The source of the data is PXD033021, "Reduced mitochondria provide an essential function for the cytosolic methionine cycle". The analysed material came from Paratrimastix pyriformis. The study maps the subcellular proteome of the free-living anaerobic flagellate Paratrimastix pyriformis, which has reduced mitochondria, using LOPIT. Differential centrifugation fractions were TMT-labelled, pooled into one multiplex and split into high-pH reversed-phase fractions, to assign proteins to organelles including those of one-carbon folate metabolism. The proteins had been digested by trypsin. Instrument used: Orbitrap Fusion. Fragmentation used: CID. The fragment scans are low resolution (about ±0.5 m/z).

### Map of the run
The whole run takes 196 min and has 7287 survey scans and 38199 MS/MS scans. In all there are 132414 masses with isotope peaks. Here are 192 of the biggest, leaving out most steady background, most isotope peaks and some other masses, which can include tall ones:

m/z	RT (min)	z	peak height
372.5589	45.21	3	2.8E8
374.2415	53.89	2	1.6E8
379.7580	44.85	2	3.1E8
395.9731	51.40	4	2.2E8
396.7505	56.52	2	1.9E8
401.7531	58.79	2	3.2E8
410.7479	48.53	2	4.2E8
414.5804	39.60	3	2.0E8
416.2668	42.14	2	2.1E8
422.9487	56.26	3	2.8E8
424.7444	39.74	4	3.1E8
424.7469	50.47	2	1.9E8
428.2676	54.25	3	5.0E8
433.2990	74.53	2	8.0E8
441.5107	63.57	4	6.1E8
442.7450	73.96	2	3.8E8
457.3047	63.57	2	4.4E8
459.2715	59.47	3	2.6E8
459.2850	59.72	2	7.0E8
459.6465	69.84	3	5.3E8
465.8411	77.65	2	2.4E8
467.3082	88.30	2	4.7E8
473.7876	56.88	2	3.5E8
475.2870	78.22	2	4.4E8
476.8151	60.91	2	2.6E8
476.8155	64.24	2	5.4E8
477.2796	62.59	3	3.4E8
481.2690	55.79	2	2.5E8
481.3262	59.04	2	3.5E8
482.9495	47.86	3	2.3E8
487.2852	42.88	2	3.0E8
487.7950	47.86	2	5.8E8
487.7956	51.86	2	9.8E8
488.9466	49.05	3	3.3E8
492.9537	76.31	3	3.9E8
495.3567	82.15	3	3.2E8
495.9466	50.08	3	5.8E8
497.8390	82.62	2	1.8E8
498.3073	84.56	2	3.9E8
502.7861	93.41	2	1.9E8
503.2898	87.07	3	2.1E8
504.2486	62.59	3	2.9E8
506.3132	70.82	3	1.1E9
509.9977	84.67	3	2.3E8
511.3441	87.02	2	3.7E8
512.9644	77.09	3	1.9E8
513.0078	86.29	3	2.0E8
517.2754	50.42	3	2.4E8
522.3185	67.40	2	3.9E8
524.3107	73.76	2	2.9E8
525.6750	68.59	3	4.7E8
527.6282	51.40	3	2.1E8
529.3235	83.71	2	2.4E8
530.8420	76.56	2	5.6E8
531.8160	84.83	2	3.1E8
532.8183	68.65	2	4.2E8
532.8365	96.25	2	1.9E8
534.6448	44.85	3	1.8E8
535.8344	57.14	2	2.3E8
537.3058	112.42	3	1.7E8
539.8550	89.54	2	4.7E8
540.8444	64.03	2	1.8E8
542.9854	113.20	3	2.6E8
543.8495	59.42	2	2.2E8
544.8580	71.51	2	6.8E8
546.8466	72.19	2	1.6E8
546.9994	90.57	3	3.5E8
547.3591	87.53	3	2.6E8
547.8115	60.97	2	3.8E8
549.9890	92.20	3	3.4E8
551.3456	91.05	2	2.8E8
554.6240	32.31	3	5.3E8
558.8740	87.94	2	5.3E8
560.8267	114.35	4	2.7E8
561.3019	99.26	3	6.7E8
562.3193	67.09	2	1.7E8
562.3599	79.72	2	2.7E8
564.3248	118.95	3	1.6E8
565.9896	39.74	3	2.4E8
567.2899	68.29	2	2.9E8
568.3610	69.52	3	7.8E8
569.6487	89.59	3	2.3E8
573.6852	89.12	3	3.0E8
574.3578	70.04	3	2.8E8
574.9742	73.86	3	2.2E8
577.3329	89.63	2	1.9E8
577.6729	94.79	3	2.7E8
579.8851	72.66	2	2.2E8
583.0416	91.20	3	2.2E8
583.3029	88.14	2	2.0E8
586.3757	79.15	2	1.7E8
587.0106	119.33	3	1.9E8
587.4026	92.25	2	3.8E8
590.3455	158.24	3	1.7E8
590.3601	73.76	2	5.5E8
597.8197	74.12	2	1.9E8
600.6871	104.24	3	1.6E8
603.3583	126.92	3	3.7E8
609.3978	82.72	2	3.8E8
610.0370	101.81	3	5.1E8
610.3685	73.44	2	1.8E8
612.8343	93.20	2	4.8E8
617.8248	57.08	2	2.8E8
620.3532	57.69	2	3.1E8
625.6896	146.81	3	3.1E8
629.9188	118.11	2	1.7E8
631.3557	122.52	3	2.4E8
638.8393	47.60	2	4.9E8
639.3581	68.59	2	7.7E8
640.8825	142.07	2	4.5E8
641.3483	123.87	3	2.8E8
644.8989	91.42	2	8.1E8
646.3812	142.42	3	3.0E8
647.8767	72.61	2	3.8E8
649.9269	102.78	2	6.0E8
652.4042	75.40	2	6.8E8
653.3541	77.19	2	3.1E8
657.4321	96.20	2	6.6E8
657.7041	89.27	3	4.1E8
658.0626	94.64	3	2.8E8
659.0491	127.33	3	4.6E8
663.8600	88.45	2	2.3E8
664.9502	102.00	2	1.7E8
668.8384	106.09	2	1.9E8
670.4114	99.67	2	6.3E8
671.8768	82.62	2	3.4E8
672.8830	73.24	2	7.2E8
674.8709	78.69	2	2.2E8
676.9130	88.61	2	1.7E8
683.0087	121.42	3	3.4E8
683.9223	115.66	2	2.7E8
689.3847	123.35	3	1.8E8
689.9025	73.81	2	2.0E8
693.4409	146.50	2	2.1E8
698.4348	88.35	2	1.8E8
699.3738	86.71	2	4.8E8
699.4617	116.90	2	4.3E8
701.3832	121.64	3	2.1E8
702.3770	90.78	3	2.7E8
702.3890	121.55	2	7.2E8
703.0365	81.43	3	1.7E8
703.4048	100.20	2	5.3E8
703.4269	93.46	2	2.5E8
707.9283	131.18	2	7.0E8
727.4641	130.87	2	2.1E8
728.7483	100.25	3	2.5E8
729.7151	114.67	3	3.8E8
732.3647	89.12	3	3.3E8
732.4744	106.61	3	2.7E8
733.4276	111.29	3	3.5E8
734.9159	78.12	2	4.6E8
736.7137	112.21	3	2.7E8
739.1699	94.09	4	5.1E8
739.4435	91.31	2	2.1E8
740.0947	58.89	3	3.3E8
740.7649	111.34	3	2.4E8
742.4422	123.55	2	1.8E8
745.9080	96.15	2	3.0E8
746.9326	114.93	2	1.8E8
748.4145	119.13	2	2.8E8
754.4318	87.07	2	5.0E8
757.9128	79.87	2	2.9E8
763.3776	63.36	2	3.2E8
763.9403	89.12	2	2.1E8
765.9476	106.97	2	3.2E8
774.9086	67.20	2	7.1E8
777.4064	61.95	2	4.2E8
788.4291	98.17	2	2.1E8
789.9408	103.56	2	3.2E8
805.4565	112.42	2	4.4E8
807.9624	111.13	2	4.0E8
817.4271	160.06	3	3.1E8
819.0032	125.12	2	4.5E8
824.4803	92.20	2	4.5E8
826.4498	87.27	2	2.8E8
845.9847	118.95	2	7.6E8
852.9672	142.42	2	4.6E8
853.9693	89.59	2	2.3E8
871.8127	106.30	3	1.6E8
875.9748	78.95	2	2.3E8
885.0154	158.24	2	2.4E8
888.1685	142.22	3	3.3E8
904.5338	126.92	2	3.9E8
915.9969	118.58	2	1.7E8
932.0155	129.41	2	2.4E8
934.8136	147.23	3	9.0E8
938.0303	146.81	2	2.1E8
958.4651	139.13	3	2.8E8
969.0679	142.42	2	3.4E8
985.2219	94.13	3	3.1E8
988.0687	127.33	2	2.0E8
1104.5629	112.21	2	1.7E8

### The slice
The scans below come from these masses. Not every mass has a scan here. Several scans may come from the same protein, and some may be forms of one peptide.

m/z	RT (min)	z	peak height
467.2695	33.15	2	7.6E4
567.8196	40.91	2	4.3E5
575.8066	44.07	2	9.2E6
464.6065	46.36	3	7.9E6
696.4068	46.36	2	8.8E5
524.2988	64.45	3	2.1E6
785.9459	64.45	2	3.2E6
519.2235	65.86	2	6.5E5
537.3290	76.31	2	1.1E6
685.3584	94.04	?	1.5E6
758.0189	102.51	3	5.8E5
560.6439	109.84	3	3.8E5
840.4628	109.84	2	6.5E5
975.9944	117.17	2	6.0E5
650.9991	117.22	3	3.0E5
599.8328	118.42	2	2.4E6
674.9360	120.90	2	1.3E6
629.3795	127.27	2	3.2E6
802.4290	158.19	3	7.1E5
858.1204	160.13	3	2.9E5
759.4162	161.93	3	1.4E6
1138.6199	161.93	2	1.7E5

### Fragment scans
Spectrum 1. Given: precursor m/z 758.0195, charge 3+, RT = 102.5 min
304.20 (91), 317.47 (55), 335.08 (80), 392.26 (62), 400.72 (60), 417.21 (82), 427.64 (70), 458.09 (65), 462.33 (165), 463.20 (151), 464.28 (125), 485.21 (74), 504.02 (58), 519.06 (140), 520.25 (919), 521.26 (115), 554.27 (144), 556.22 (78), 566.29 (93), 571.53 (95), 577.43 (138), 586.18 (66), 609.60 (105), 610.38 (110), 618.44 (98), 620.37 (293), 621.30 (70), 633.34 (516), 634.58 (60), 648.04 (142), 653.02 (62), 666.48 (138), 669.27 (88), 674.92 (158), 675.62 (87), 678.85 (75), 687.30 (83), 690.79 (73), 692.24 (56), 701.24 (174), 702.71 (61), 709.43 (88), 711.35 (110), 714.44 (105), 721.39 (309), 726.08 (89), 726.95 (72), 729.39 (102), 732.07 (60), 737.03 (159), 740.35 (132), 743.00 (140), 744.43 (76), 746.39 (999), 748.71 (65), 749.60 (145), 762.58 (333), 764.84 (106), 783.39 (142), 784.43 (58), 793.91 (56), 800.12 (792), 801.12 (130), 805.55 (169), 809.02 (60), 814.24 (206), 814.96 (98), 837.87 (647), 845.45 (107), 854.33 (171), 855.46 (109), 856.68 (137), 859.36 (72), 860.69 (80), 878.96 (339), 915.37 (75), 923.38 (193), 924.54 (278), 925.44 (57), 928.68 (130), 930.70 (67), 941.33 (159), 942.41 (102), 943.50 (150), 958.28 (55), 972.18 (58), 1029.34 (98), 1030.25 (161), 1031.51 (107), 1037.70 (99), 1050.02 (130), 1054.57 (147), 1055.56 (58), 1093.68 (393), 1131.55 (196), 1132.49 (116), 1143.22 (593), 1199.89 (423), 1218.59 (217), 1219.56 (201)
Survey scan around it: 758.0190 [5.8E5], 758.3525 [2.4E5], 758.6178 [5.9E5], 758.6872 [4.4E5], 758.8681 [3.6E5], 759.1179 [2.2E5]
Assignment: [+229.1629]-GAFDYASLSTDDMDHIER
Match probability: 0.99
Runners-up: nothing close
Peak annotations:
304.20  y2
417.21  y3
554.27  y4
669.27  y5
335.08  y5++
800.12  y6
915.37  y7
458.09  y7++
1030.25  y8
1131.55  y9
566.29  y9++
1218.59  y10
609.60  y10++
666.48  y11++
620.37  b4
783.39  b5
854.33  b6
941.33  b7
1054.57  b8
571.53  b9++
928.68  b15++
923.38  b7-H2O
621.30  b4 M+1
784.43  b5 M+1
801.12  y6 M+1
855.46  b6 M+1
942.41  b7 M+1
1055.56  b8 M+1
1132.49  y9 M+1
1219.56  y10 M+1

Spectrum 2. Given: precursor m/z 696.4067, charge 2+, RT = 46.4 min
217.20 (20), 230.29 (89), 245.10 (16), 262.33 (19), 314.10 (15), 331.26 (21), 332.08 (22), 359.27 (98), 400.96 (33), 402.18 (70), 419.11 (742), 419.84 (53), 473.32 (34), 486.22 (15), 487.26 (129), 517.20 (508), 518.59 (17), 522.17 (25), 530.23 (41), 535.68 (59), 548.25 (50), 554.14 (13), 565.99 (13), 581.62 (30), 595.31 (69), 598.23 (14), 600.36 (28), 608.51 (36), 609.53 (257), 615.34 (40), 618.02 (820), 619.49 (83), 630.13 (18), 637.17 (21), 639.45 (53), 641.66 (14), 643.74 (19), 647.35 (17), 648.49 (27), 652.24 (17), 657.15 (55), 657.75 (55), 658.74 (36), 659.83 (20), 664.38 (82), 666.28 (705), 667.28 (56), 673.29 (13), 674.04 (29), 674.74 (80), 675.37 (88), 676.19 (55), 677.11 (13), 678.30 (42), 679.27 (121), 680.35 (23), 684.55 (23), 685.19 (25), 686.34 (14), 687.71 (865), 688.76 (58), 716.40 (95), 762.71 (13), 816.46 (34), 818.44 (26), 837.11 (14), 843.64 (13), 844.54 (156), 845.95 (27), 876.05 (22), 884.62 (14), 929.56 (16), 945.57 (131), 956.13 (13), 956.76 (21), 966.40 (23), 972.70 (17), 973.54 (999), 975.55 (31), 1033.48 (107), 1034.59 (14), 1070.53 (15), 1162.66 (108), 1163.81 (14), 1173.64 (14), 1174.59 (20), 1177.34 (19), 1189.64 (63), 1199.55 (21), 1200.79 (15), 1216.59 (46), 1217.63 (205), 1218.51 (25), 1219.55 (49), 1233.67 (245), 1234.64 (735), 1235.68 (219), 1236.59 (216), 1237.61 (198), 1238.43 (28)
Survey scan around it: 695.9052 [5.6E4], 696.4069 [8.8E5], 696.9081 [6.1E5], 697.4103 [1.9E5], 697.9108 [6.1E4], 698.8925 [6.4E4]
Assignment: [+229.1629]-EK[+229.1629]QEPFR
Match probability: 0.99
Runners-up: nothing close
Peak annotations:
419.11  y3
548.25  y4
1033.48  y6
517.20  y6++
359.27  b1
716.40  b2
844.54  b3
973.54  b4
487.26  b4++
1217.63  b6
609.53  b6++
402.18  y3-NH3
530.23  y4-H2O
1199.55  b6-H2O
331.26  a1
816.46  a3
945.57  a4
1189.64  a6
687.71  prec-H2O++
1034.59  y6 M+1
1218.51  b6 M+1

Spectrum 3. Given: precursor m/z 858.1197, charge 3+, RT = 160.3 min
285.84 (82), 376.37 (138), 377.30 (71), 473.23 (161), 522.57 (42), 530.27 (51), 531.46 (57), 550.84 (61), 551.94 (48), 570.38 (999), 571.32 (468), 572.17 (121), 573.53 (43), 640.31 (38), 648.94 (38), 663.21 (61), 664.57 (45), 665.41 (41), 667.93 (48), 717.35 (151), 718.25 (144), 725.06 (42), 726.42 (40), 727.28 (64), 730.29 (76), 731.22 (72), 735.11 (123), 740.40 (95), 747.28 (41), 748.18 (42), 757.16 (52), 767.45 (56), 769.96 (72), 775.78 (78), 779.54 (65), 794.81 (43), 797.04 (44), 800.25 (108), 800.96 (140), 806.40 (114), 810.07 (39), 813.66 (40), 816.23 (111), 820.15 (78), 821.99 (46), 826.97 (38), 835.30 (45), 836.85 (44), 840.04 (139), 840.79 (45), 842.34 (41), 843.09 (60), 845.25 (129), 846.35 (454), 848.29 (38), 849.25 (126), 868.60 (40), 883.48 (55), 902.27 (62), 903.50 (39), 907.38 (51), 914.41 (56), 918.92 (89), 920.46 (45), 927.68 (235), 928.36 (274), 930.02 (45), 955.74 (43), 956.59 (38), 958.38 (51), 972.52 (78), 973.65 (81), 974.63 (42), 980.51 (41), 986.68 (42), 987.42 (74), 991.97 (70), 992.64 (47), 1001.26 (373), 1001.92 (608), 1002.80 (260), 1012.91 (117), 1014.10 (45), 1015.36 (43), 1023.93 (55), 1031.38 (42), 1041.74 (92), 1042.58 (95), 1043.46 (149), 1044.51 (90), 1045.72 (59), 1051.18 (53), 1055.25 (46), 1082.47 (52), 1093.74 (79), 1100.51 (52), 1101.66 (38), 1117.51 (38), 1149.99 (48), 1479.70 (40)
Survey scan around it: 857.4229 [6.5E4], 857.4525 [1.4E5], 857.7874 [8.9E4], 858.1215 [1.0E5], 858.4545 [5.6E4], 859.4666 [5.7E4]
Assignment: [+229.1629]-LTGDLATAAGC[+57.0215]SMLDFFPPK[+229.1629] with an M+2 precursor
Match probability: 0.90
Runners-up: nothing close
Peak annotations:
376.37  y1
473.23  y2
570.38  y3
285.84  y3++
717.35  y4
835.30  y13++
972.52  b8
1043.46  b9
1100.51  b10
927.68  b16++
1001.26  b17++
846.35  y5-H2O
800.25  b6 or y12++
571.32  y3 M+1
1044.51  b9 M+1
1101.66  b10 M+1

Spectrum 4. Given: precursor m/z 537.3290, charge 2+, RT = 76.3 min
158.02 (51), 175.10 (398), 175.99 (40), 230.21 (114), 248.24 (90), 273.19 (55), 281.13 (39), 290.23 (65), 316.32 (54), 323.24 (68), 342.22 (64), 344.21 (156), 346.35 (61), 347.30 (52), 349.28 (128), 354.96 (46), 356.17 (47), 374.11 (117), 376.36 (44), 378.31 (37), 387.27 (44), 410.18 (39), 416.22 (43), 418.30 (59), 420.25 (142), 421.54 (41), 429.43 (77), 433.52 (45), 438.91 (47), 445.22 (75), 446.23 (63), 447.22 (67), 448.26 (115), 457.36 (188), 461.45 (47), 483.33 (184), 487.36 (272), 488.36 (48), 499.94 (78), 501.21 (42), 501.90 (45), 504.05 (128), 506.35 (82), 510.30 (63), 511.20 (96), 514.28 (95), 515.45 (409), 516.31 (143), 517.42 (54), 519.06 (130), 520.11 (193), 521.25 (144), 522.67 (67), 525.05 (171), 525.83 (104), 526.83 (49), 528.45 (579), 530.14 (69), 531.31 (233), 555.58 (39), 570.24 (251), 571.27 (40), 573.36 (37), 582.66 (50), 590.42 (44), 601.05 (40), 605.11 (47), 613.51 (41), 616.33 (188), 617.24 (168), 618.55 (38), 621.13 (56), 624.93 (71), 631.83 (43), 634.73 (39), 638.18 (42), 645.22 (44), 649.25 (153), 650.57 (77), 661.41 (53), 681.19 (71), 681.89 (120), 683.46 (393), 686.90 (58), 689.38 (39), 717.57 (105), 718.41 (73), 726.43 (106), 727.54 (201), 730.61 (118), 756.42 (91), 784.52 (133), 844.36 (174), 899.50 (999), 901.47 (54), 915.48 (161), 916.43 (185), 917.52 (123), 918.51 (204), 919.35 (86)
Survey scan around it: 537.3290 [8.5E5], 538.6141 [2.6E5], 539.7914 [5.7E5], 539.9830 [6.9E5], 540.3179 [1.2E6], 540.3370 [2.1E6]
Assignment: [+229.1629]-NILLTDR
Match probability: 0.85
Runners-up: none of these (0.15)
Peak annotations:
175.10  y1
290.23  y2
344.21  b1
457.36  b2
570.24  b3
683.46  b4
784.52  b5
899.50  b6
374.11  y3-NH3
528.45  prec-H2O++
571.27  b3 M+1

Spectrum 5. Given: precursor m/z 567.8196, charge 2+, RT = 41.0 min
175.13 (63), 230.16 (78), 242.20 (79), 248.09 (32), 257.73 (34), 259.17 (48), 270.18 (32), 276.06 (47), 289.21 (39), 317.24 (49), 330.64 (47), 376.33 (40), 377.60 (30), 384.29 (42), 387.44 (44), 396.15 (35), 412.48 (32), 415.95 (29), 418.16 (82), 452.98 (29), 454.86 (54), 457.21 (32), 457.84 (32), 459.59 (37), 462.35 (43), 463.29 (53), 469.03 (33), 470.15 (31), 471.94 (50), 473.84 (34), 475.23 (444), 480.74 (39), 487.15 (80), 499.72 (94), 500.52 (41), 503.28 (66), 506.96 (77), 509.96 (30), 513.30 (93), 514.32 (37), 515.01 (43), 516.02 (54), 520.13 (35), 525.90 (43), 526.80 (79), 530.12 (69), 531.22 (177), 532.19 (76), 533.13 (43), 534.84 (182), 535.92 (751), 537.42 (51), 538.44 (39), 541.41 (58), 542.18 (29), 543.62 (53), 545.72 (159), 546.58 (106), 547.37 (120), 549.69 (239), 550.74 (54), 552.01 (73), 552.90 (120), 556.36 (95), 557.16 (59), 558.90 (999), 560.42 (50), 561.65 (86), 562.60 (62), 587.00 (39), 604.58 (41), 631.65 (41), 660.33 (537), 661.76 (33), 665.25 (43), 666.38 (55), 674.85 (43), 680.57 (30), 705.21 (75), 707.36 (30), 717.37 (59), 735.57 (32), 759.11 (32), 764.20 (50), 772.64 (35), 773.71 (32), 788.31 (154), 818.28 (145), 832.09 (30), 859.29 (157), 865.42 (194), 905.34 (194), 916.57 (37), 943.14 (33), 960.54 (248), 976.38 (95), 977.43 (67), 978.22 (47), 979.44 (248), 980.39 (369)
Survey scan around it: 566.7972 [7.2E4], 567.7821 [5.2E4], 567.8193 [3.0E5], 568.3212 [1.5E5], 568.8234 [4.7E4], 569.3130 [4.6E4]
Assignment: [+229.1629]-STIEQATR
Match probability: 0.99
Runners-up: nothing close
Peak annotations:
175.13  y1
276.06  y2
475.23  y4
717.37  y6
818.28  y7
317.24  b1
418.16  b2
531.22  b3
660.33  b4
788.31  b5
859.29  b6
960.54  b7
457.21  y4-H2O
513.30  b3-H2O
503.28  a3
558.90  prec-H2O++
514.32  b3-H2O M+1
532.19  b3 M+1

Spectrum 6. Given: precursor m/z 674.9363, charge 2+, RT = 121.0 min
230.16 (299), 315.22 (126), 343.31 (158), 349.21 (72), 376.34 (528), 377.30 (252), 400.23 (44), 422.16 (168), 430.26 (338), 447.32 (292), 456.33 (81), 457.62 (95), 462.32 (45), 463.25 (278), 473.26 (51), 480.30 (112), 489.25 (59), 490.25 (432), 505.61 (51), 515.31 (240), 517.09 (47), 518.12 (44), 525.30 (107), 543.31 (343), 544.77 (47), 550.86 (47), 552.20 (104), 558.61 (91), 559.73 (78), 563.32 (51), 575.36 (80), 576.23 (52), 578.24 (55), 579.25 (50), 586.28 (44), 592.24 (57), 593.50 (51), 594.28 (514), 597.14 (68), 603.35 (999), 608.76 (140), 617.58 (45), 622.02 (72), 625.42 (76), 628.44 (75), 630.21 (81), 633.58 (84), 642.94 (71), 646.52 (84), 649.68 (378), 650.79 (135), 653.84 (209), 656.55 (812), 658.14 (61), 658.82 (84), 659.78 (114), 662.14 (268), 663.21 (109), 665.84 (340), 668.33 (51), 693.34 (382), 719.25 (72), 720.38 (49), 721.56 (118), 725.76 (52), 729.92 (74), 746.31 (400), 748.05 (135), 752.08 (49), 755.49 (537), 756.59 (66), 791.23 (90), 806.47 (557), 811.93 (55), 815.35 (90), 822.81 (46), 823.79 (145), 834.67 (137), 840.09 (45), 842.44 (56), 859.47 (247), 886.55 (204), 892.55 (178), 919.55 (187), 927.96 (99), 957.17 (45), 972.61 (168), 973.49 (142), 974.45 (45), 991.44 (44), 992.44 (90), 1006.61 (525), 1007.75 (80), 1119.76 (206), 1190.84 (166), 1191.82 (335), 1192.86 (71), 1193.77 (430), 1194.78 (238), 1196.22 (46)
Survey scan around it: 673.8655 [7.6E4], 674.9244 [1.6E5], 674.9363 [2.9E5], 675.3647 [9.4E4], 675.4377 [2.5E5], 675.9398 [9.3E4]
Assignment: [+229.1629]-LSILVMSK[+229.1629]
Match probability: 0.99
Runners-up: nothing close
Peak annotations:
376.34  y1
463.25  y2
594.28  y3
693.34  y4
806.47  y5
919.55  y6
1006.61  y7
343.31  b1
430.26  b2
543.31  b3
656.55  b4
755.49  b5
886.55  b6
525.30  b3-H2O
315.22  a1
515.31  a3
628.44  a4
665.84  prec-H2O++
756.59  b5 M+1
1007.75  y7 M+1

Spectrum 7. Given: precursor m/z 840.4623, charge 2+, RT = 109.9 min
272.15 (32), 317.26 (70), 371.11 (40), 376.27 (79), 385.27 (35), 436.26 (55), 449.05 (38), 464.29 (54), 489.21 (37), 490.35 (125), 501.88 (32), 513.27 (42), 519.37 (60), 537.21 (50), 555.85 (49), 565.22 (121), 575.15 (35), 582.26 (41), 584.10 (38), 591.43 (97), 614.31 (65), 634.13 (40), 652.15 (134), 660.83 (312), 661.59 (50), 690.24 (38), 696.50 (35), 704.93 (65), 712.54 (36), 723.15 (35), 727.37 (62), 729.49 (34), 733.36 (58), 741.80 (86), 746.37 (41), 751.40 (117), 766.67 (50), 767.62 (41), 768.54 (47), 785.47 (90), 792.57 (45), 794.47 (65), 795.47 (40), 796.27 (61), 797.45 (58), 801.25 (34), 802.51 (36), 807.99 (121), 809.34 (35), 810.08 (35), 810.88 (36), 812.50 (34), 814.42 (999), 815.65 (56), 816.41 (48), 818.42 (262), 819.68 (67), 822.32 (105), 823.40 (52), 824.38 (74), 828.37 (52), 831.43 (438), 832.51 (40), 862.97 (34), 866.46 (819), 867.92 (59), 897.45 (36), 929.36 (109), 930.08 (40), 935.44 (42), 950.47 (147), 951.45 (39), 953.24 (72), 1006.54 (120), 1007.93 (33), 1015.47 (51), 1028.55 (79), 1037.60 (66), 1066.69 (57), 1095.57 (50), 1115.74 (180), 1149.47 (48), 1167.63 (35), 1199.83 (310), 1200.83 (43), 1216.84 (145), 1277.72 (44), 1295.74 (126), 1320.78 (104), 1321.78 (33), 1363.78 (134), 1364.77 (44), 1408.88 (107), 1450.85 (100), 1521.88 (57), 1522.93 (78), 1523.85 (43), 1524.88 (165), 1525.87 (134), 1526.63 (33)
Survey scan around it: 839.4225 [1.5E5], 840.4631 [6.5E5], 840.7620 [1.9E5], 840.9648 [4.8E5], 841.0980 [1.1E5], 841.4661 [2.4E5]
Assignment: [+229.1629]-SFTSVDSLTQLPR
Match probability: 0.99
Runners-up: nothing close
Peak annotations:
272.15  y2
385.27  y3
513.27  y4
614.31  y5
727.37  y6
814.42  y7
929.36  y8
1028.55  y9
1115.74  y10
1216.84  y11
1363.78  y12
317.26  b1
464.29  b2
565.22  b3
652.15  b4
751.40  b5
866.46  b6
1066.69  b8
1167.63  b9
1295.74  b10
1408.88  b11
733.36  b5-H2O
935.44  b7-H2O
1277.72  b10-H2O
436.26  a2
831.43  prec-H2O++
1364.77  y12 M+1

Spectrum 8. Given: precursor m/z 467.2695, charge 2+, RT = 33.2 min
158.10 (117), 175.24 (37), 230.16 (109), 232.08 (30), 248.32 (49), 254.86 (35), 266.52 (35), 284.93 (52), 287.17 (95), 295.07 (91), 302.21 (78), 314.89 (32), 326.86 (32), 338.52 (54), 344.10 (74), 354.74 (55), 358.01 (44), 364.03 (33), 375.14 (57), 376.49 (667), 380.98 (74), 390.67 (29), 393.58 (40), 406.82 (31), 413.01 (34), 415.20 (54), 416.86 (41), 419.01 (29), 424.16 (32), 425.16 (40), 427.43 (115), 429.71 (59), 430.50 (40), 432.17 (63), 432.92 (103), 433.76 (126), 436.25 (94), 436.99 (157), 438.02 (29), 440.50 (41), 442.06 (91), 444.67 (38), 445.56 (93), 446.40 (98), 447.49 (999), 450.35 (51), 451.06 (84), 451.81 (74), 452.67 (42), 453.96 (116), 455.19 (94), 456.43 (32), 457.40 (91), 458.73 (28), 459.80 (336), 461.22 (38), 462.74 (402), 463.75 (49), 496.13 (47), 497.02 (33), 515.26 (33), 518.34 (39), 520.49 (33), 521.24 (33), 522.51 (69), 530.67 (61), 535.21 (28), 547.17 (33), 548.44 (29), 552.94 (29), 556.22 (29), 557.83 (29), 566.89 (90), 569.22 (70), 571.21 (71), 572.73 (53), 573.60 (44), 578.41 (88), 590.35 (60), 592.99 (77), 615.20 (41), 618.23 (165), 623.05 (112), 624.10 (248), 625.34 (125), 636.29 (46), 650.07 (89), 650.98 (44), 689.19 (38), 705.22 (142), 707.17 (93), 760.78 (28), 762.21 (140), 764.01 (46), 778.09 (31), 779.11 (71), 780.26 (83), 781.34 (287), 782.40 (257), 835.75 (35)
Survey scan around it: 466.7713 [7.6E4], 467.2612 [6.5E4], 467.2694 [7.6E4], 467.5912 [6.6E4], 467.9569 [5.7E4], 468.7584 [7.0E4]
Assignment: no peptide assigned

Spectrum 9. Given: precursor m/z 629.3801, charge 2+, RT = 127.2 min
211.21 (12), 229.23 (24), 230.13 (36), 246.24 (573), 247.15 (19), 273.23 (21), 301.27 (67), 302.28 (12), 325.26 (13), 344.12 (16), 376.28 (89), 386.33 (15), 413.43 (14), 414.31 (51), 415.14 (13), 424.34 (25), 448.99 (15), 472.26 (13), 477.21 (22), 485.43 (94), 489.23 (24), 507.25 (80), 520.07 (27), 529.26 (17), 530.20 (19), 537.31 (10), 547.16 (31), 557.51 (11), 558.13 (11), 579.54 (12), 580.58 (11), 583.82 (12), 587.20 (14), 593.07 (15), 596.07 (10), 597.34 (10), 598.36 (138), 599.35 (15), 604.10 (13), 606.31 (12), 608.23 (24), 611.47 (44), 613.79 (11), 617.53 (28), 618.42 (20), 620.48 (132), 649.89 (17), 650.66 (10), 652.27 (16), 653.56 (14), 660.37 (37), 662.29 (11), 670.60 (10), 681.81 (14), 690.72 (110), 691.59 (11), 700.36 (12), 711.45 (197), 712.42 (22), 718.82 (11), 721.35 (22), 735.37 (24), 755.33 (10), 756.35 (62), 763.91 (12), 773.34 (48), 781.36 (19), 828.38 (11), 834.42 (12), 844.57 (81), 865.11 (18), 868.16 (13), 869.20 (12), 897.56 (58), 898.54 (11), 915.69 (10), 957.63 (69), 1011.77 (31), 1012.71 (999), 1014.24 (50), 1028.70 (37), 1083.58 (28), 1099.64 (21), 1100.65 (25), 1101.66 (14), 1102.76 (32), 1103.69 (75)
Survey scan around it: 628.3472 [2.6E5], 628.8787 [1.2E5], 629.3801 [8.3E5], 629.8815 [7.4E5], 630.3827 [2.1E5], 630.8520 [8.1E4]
Assignment: [+229.1629]-ALALLWDAR
Match probability: 0.99
Runners-up: nothing close
Peak annotations:
246.24  y2
547.16  y4
660.37  y5
773.34  y6
844.57  y7
957.63  y8
301.27  b1
414.31  b2
485.43  b3
598.36  b4
711.45  b5
897.56  b6
1012.71  b7
1083.58  b8
229.23  y2-NH3
756.35  y6-NH3
273.23  a1
620.48  prec-H2O++
415.14  b2 M+1
599.35  b4 M+1
712.42  b5 M+1
898.54  b6 M+1

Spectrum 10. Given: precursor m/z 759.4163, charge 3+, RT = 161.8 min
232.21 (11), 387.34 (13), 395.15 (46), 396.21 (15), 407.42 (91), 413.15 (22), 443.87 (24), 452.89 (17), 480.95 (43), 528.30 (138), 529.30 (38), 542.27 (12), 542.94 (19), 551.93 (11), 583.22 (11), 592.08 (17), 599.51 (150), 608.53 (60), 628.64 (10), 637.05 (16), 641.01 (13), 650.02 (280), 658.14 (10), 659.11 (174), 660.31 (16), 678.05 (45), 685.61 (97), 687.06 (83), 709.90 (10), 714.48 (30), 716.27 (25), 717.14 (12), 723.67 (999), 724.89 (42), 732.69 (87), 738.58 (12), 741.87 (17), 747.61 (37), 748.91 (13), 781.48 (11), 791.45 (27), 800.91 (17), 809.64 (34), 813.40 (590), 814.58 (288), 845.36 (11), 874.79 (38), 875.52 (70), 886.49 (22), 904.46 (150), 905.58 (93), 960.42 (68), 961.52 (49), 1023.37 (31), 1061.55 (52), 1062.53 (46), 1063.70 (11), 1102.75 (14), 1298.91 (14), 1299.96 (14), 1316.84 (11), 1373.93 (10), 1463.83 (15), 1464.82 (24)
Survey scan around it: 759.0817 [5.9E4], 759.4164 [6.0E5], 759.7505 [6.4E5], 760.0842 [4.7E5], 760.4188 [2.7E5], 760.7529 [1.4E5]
Assignment: [+229.1629]-ELFATLPTLTFPGMPQAGR
Match probability: 0.99
Runners-up: nothing close
Peak annotations:
528.30  y5
716.27  y7
813.40  y8
407.42  y8++
960.42  y9
480.95  y9++
1061.55  y10
687.06  y13++
791.45  b5
904.46  b6
608.53  b9++
659.11  b10++
1463.83  b11
732.69  b11++
809.64  b13++
413.15  y4-H2O
678.05  y13-H2O++
886.49  b6-H2O
599.51  b9-H2O++
650.02  b10-H2O++
723.67  b11-H2O++
529.30  y5 M+1
717.14  y7 M+1
814.58  y8 M+1
905.58  b6 M+1
961.52  y9 M+1

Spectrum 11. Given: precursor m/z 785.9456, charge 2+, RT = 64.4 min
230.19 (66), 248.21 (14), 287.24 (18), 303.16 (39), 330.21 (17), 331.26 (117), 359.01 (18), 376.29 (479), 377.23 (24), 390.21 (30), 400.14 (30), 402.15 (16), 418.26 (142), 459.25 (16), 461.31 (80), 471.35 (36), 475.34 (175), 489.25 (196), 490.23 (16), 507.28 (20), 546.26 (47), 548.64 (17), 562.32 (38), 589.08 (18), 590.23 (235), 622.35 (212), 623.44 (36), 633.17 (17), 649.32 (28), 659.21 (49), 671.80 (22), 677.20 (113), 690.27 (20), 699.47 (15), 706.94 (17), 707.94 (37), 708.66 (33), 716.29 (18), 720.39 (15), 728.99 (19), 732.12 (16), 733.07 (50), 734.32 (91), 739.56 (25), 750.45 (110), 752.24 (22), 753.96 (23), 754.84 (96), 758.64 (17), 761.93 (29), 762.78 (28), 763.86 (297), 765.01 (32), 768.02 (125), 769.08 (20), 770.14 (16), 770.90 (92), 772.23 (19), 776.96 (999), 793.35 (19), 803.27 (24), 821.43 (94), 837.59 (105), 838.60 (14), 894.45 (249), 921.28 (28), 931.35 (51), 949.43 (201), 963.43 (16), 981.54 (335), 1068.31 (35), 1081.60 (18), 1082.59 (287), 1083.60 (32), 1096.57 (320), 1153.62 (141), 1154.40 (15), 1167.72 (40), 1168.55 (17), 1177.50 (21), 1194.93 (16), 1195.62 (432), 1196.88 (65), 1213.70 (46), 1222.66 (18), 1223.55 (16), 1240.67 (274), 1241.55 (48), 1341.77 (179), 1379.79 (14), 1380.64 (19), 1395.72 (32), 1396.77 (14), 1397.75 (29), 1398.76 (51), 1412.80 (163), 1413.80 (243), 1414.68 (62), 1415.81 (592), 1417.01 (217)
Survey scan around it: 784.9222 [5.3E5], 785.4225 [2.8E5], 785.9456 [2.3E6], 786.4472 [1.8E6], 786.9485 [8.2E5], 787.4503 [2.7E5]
Assignment: [+229.1629]-TSATSGSQFVK[+229.1629]
Match probability: 0.99
Runners-up: nothing close
Peak annotations:
376.29  y1
475.34  y2
622.35  y3
750.45  y4
837.59  y5
894.45  y6
981.54  y7
1082.59  y8
1153.62  y9
1240.67  y10
331.26  b1
418.26  b2
489.25  b3
590.23  b4
734.32  b6
821.43  b7
949.43  b8
1096.57  b9
1195.62  b10
400.14  b2-H2O
471.35  b3-H2O
1177.50  b10-H2O
303.16  a1
390.21  a2
461.31  a3
562.32  a4
649.32  a5
776.96  prec-H2O++
377.23  y1 M+1
490.23  b3 M+1
623.44  y3 M+1
838.60  y5 M+1
1083.60  y8 M+1
1241.55  y10 M+1

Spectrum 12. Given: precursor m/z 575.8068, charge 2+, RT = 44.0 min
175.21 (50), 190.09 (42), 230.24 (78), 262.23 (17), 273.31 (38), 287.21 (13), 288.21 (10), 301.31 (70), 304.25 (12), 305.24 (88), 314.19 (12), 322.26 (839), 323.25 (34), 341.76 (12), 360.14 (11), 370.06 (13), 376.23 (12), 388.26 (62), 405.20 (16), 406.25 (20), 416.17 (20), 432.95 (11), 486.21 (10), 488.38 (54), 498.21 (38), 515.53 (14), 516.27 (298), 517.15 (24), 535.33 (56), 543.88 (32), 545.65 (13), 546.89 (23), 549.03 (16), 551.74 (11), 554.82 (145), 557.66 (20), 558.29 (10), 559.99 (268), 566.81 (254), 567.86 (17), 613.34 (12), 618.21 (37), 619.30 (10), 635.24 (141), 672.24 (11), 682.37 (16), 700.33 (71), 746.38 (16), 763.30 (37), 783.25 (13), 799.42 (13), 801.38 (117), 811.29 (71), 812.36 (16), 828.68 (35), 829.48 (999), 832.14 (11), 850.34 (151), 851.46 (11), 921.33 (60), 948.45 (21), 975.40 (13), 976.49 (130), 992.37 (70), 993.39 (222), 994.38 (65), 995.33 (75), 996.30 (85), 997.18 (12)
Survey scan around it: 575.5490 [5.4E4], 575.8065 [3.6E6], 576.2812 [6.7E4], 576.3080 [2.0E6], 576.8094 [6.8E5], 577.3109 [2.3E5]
Assignment: [+229.1629]-ASQPSEFR
Match probability: 0.99
Runners-up: nothing close
Peak annotations:
175.21  y1
322.26  y2
635.24  y5
763.30  y6
850.34  y7
301.31  b1
388.26  b2
516.27  b3
700.33  b5
829.48  b6
976.49  b7
305.24  y2-NH3
618.21  y5-NH3
498.21  b3-H2O
811.29  b6-H2O
273.31  a1
488.38  a3
801.38  a6
948.45  a7
566.81  prec-H2O++
517.15  b3 M+1
619.30  y5-NH3 M+1
851.46  y7 M+1

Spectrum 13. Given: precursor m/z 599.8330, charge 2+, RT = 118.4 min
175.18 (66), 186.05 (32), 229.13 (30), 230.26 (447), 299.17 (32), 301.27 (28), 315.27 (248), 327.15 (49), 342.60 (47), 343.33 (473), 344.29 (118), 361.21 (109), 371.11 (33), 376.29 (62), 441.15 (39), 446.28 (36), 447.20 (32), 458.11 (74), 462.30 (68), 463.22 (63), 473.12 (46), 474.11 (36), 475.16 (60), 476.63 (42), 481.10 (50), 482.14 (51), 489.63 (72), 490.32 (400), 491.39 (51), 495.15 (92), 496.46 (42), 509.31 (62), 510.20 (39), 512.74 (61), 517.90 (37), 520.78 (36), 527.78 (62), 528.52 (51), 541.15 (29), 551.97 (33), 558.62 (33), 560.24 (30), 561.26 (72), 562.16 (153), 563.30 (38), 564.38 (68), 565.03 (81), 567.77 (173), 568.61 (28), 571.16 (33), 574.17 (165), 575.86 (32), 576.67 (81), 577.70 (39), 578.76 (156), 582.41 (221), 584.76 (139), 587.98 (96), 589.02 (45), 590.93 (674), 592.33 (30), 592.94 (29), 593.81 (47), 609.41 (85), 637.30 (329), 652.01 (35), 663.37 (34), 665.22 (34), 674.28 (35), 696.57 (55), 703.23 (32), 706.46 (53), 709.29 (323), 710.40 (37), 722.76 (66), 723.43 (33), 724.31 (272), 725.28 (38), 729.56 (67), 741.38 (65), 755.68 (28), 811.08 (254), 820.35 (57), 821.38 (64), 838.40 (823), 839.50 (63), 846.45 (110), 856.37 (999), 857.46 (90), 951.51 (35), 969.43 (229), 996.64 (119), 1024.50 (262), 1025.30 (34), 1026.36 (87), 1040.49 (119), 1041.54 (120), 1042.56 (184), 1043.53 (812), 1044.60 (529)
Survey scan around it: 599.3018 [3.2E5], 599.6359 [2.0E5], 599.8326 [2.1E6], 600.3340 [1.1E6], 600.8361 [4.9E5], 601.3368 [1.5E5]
Assignment: [+229.1629]-LFFSNWR
Match probability: 0.99
Runners-up: nothing close
Peak annotations:
175.18  y1
361.21  y2
475.16  y3
562.16  y4
709.29  y5
856.37  y6
343.33  b1
490.32  b2
637.30  b3
724.31  b4
838.40  b5
1024.50  b6
706.46  b4-H2O
820.35  b5-H2O
821.38  b5-NH3
315.27  a1
462.30  a2
609.41  a3
590.93  prec-H2O++
491.39  b2 M+1
563.30  y4 M+1
710.40  y5 M+1
725.28  b4 M+1
839.50  b5 M+1
857.46  y6 M+1

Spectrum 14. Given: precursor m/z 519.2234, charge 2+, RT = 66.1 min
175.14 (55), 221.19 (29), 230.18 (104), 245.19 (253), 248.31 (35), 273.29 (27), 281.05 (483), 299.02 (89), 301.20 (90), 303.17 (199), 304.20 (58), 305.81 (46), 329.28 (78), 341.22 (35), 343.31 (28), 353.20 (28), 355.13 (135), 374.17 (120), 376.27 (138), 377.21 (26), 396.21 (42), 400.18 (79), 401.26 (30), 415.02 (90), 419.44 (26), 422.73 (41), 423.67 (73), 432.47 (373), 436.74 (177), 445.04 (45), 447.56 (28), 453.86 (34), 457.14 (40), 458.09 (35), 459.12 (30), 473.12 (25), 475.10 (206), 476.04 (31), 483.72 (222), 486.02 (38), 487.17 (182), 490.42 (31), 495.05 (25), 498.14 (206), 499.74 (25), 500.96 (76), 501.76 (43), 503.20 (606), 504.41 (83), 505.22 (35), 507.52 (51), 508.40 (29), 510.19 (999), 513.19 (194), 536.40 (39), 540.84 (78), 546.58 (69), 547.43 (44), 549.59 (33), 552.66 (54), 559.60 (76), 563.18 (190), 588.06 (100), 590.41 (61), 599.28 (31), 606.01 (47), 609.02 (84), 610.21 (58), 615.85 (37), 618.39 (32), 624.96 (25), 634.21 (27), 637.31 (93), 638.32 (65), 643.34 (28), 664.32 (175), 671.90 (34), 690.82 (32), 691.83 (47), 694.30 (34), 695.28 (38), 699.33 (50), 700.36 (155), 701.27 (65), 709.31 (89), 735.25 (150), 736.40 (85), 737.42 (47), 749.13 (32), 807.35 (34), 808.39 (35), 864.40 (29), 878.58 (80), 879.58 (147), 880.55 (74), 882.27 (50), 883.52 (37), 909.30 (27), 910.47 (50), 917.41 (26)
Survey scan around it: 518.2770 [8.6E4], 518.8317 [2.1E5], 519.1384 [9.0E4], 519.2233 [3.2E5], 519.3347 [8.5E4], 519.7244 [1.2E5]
Assignment: [+42.0106]-MEATMEQR
Match probability: 0.99
Runners-up: nothing close
Peak annotations:
175.14  y1
563.18  y4
664.32  y5
864.40  y7
374.17  b3
475.10  b4
457.14  b4-H2O
588.06  b5-H2O
303.17  y2 or b2
432.47  y3 or y7++
735.25  y6 or b6
510.19  prec-H2O++
476.04  b4 M+1

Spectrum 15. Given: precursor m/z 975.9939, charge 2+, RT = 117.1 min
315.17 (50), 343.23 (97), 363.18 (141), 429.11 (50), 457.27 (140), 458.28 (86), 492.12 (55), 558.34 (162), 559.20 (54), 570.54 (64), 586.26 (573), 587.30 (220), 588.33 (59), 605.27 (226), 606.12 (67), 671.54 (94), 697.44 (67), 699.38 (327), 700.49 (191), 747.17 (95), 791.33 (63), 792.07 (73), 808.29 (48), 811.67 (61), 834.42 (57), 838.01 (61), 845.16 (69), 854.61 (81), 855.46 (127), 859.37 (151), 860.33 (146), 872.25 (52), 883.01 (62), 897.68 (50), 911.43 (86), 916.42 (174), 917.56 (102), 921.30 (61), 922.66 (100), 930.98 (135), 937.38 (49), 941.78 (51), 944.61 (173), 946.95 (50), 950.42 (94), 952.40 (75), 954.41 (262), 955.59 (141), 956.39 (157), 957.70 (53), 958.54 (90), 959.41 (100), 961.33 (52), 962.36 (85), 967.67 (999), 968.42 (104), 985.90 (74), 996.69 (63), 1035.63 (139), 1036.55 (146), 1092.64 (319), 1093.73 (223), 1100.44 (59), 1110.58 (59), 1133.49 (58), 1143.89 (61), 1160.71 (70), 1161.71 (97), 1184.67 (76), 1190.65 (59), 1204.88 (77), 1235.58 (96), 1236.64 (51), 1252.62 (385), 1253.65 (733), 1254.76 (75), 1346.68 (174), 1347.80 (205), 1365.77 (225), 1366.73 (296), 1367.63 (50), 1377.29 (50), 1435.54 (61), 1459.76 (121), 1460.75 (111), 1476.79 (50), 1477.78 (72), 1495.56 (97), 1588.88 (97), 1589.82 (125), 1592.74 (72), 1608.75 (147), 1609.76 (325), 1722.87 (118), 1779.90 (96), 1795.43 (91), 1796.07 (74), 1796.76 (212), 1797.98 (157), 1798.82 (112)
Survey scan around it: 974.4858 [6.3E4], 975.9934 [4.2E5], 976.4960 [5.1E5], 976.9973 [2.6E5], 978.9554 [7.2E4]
Assignment: [+229.1629]-LNEIC[+57.0215]GPFGEIESTR
Match probability: 0.99
Runners-up: nothing close
Peak annotations:
363.18  y3
492.12  y4
605.27  y5
791.33  y7
1035.63  y9
1092.64  y10
1252.62  y11
1365.77  y12
1608.75  y14
343.23  b1
457.27  b2
586.26  b3
699.38  b4
859.37  b5
916.42  b6
1160.71  b8
1346.68  b10
1459.76  b11
1588.88  b12
921.30  y8-NH3
1235.58  y11-NH3
1476.79  y13-H2O
1477.78  y13-NH3
996.69  b7-NH3
315.17  a1
558.34  a3
671.54  a4
587.30  b3 M+1
606.12  y5 M+1
700.49  b4 M+1
917.56  b6 M+1
1093.73  y10 M+1
1236.64  y11-NH3 M+1
1460.75  b11 M+1

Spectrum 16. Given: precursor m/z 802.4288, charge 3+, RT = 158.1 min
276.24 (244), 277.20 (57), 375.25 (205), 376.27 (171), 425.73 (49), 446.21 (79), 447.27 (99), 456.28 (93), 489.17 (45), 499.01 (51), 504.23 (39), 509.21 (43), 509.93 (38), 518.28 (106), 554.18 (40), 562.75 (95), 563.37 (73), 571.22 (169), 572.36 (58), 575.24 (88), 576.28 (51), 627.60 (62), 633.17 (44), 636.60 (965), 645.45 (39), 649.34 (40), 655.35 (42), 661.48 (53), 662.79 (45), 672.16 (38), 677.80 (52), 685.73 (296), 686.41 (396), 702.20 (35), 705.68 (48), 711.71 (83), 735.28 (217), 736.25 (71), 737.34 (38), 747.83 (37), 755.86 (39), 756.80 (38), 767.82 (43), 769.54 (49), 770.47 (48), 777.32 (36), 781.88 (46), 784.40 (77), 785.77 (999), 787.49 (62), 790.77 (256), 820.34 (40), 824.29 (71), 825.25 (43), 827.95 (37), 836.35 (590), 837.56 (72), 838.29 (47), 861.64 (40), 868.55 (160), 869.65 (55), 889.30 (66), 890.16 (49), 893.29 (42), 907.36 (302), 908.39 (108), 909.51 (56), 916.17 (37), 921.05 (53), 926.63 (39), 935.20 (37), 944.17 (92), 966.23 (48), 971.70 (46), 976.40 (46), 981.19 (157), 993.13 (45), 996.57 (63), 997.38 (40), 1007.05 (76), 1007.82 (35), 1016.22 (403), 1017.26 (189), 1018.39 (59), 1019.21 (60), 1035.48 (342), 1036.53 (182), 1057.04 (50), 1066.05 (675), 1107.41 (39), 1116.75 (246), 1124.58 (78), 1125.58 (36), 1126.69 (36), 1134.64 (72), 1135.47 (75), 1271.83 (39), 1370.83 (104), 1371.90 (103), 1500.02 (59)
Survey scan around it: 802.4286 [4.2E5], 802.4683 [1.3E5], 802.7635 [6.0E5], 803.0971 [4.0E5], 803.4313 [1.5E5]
Assignment: [+229.1629]-LLDPSLQQFVQATC[+57.0215]EAVTR
Match probability: 0.99
Runners-up: nothing close
Peak annotations:
276.24  y2
375.25  y3
446.21  y4
575.24  y5
735.28  y6
836.35  y7
907.36  y8
1035.48  y9
518.28  y9++
1134.64  y10
769.54  y13++
456.28  b2
571.22  b3
868.55  b6
996.57  b7
1124.58  b8
562.75  b8++
1271.83  b9
636.60  b9++
1370.83  b10
685.73  b10++
785.77  b12++
1016.22  b16++
1066.05  b17++
572.36  b3 M+1
736.25  y6 M+1
908.39  y8 M+1
997.38  b7 M+1
1036.53  y9 M+1
1125.58  b8 M+1
1371.90  b10 M+1

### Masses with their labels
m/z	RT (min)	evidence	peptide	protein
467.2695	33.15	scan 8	unknown	-
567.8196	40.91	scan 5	[+229.1629]-STIEQATR	RRM domain-containing protein (A0ABQ8U5T6)
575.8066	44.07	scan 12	[+229.1629]-ASQPSEFR	Parkin coregulated protein (A0ABQ8UMG7)
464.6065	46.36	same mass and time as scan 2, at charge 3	[+229.1629]-EK[+229.1629]QEPFR	Parkin coregulated protein (A0ABQ8UMG7)
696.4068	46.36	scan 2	[+229.1629]-EK[+229.1629]QEPFR	Parkin coregulated protein (A0ABQ8UMG7)
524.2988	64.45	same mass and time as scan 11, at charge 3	[+229.1629]-TSATSGSQFVK[+229.1629]	Uncharacterized protein (A0ABQ8UJ65)
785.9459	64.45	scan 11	[+229.1629]-TSATSGSQFVK[+229.1629]	Uncharacterized protein (A0ABQ8UJ65)
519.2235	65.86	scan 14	[+42.0106]-MEATMEQR	Pre-mRNA-splicing factor prp5 (A0ABQ8UP91)
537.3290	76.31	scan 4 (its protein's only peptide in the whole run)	[+229.1629]-NILLTDR	non-specific serine/threonine protein kinase (A0ABQ8UHB3) (rests on one peptide)
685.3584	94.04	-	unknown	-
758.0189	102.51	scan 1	[+229.1629]-GAFDYASLSTDDMDHIER	Uncharacterized protein (A0ABQ8UJ65)
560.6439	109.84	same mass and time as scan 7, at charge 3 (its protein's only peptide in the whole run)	[+229.1629]-SFTSVDSLTQLPR	N-glycosylase/DNA lyase (A0ABQ8UPA4) (rests on one peptide)
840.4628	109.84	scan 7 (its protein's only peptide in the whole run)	[+229.1629]-SFTSVDSLTQLPR	N-glycosylase/DNA lyase (A0ABQ8UPA4) (rests on one peptide)
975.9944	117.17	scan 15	[+229.1629]-LNEIC[+57.0215]GPFGEIESTR	RRM domain-containing protein (A0ABQ8U5T6)
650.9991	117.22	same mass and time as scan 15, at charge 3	[+229.1629]-LNEIC[+57.0215]GPFGEIESTR	RRM domain-containing protein (A0ABQ8U5T6)
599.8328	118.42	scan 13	[+229.1629]-LFFSNWR	Pre-mRNA-splicing factor prp5 (A0ABQ8UP91)
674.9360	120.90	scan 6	[+229.1629]-LSILVMSK[+229.1629]	Uncharacterized protein (A0ABQ8UJ65)
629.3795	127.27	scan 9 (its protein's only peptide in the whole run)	[+229.1629]-ALALLWDAR	Interferon-related developmental regulator N-terminal domain-containing protein (A0ABQ8UL64) (rests on one peptide)
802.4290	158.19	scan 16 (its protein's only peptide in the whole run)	[+229.1629]-LLDPSLQQFVQATC[+57.0215]EAVTR	General vesicular transport factor (A0ABQ8UJJ9) (rests on one peptide)
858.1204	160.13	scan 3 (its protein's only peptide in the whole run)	[+229.1629]-LTGDLATAAGC[+57.0215]SMLDFFPPK[+229.1629] with an M+2 precursor	Uncharacterized protein (A0ABQ8ULK0) (rests on one peptide)
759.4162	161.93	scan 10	[+229.1629]-ELFATLPTLTFPGMPQAGR	Uncharacterized protein (A0ABQ8UJ65)
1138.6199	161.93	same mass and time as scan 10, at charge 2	[+229.1629]-ELFATLPTLTFPGMPQAGR	Uncharacterized protein (A0ABQ8UJ65)

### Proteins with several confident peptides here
- Scans 1, 6, 10 and 11: 4 peptides of Uncharacterized protein (PAPYR_7248, A0ABQ8UJ65). These scans cover residues 142-160, 499-509 and 517-542 of its 556 residues.
- Scans 2 and 12: 2 peptides of Parkin coregulated protein (PAPYR_5638, A0ABQ8UMG7). These scans cover residues 46-53 and 98-104 of its 237 residues.
- Scans 5 and 15: 2 peptides of RRM domain-containing protein (PAPYR_10497, A0ABQ8U5T6). These scans cover residues 29-36 and 80-94 of its 1134 residues.
- Scans 13 and 14: 2 peptides of Pre-mRNA-splicing factor prp5 (PAPYR_3289, A0ABQ8UP91). These scans cover residues 1-8 and 19-25 of its 456 residues.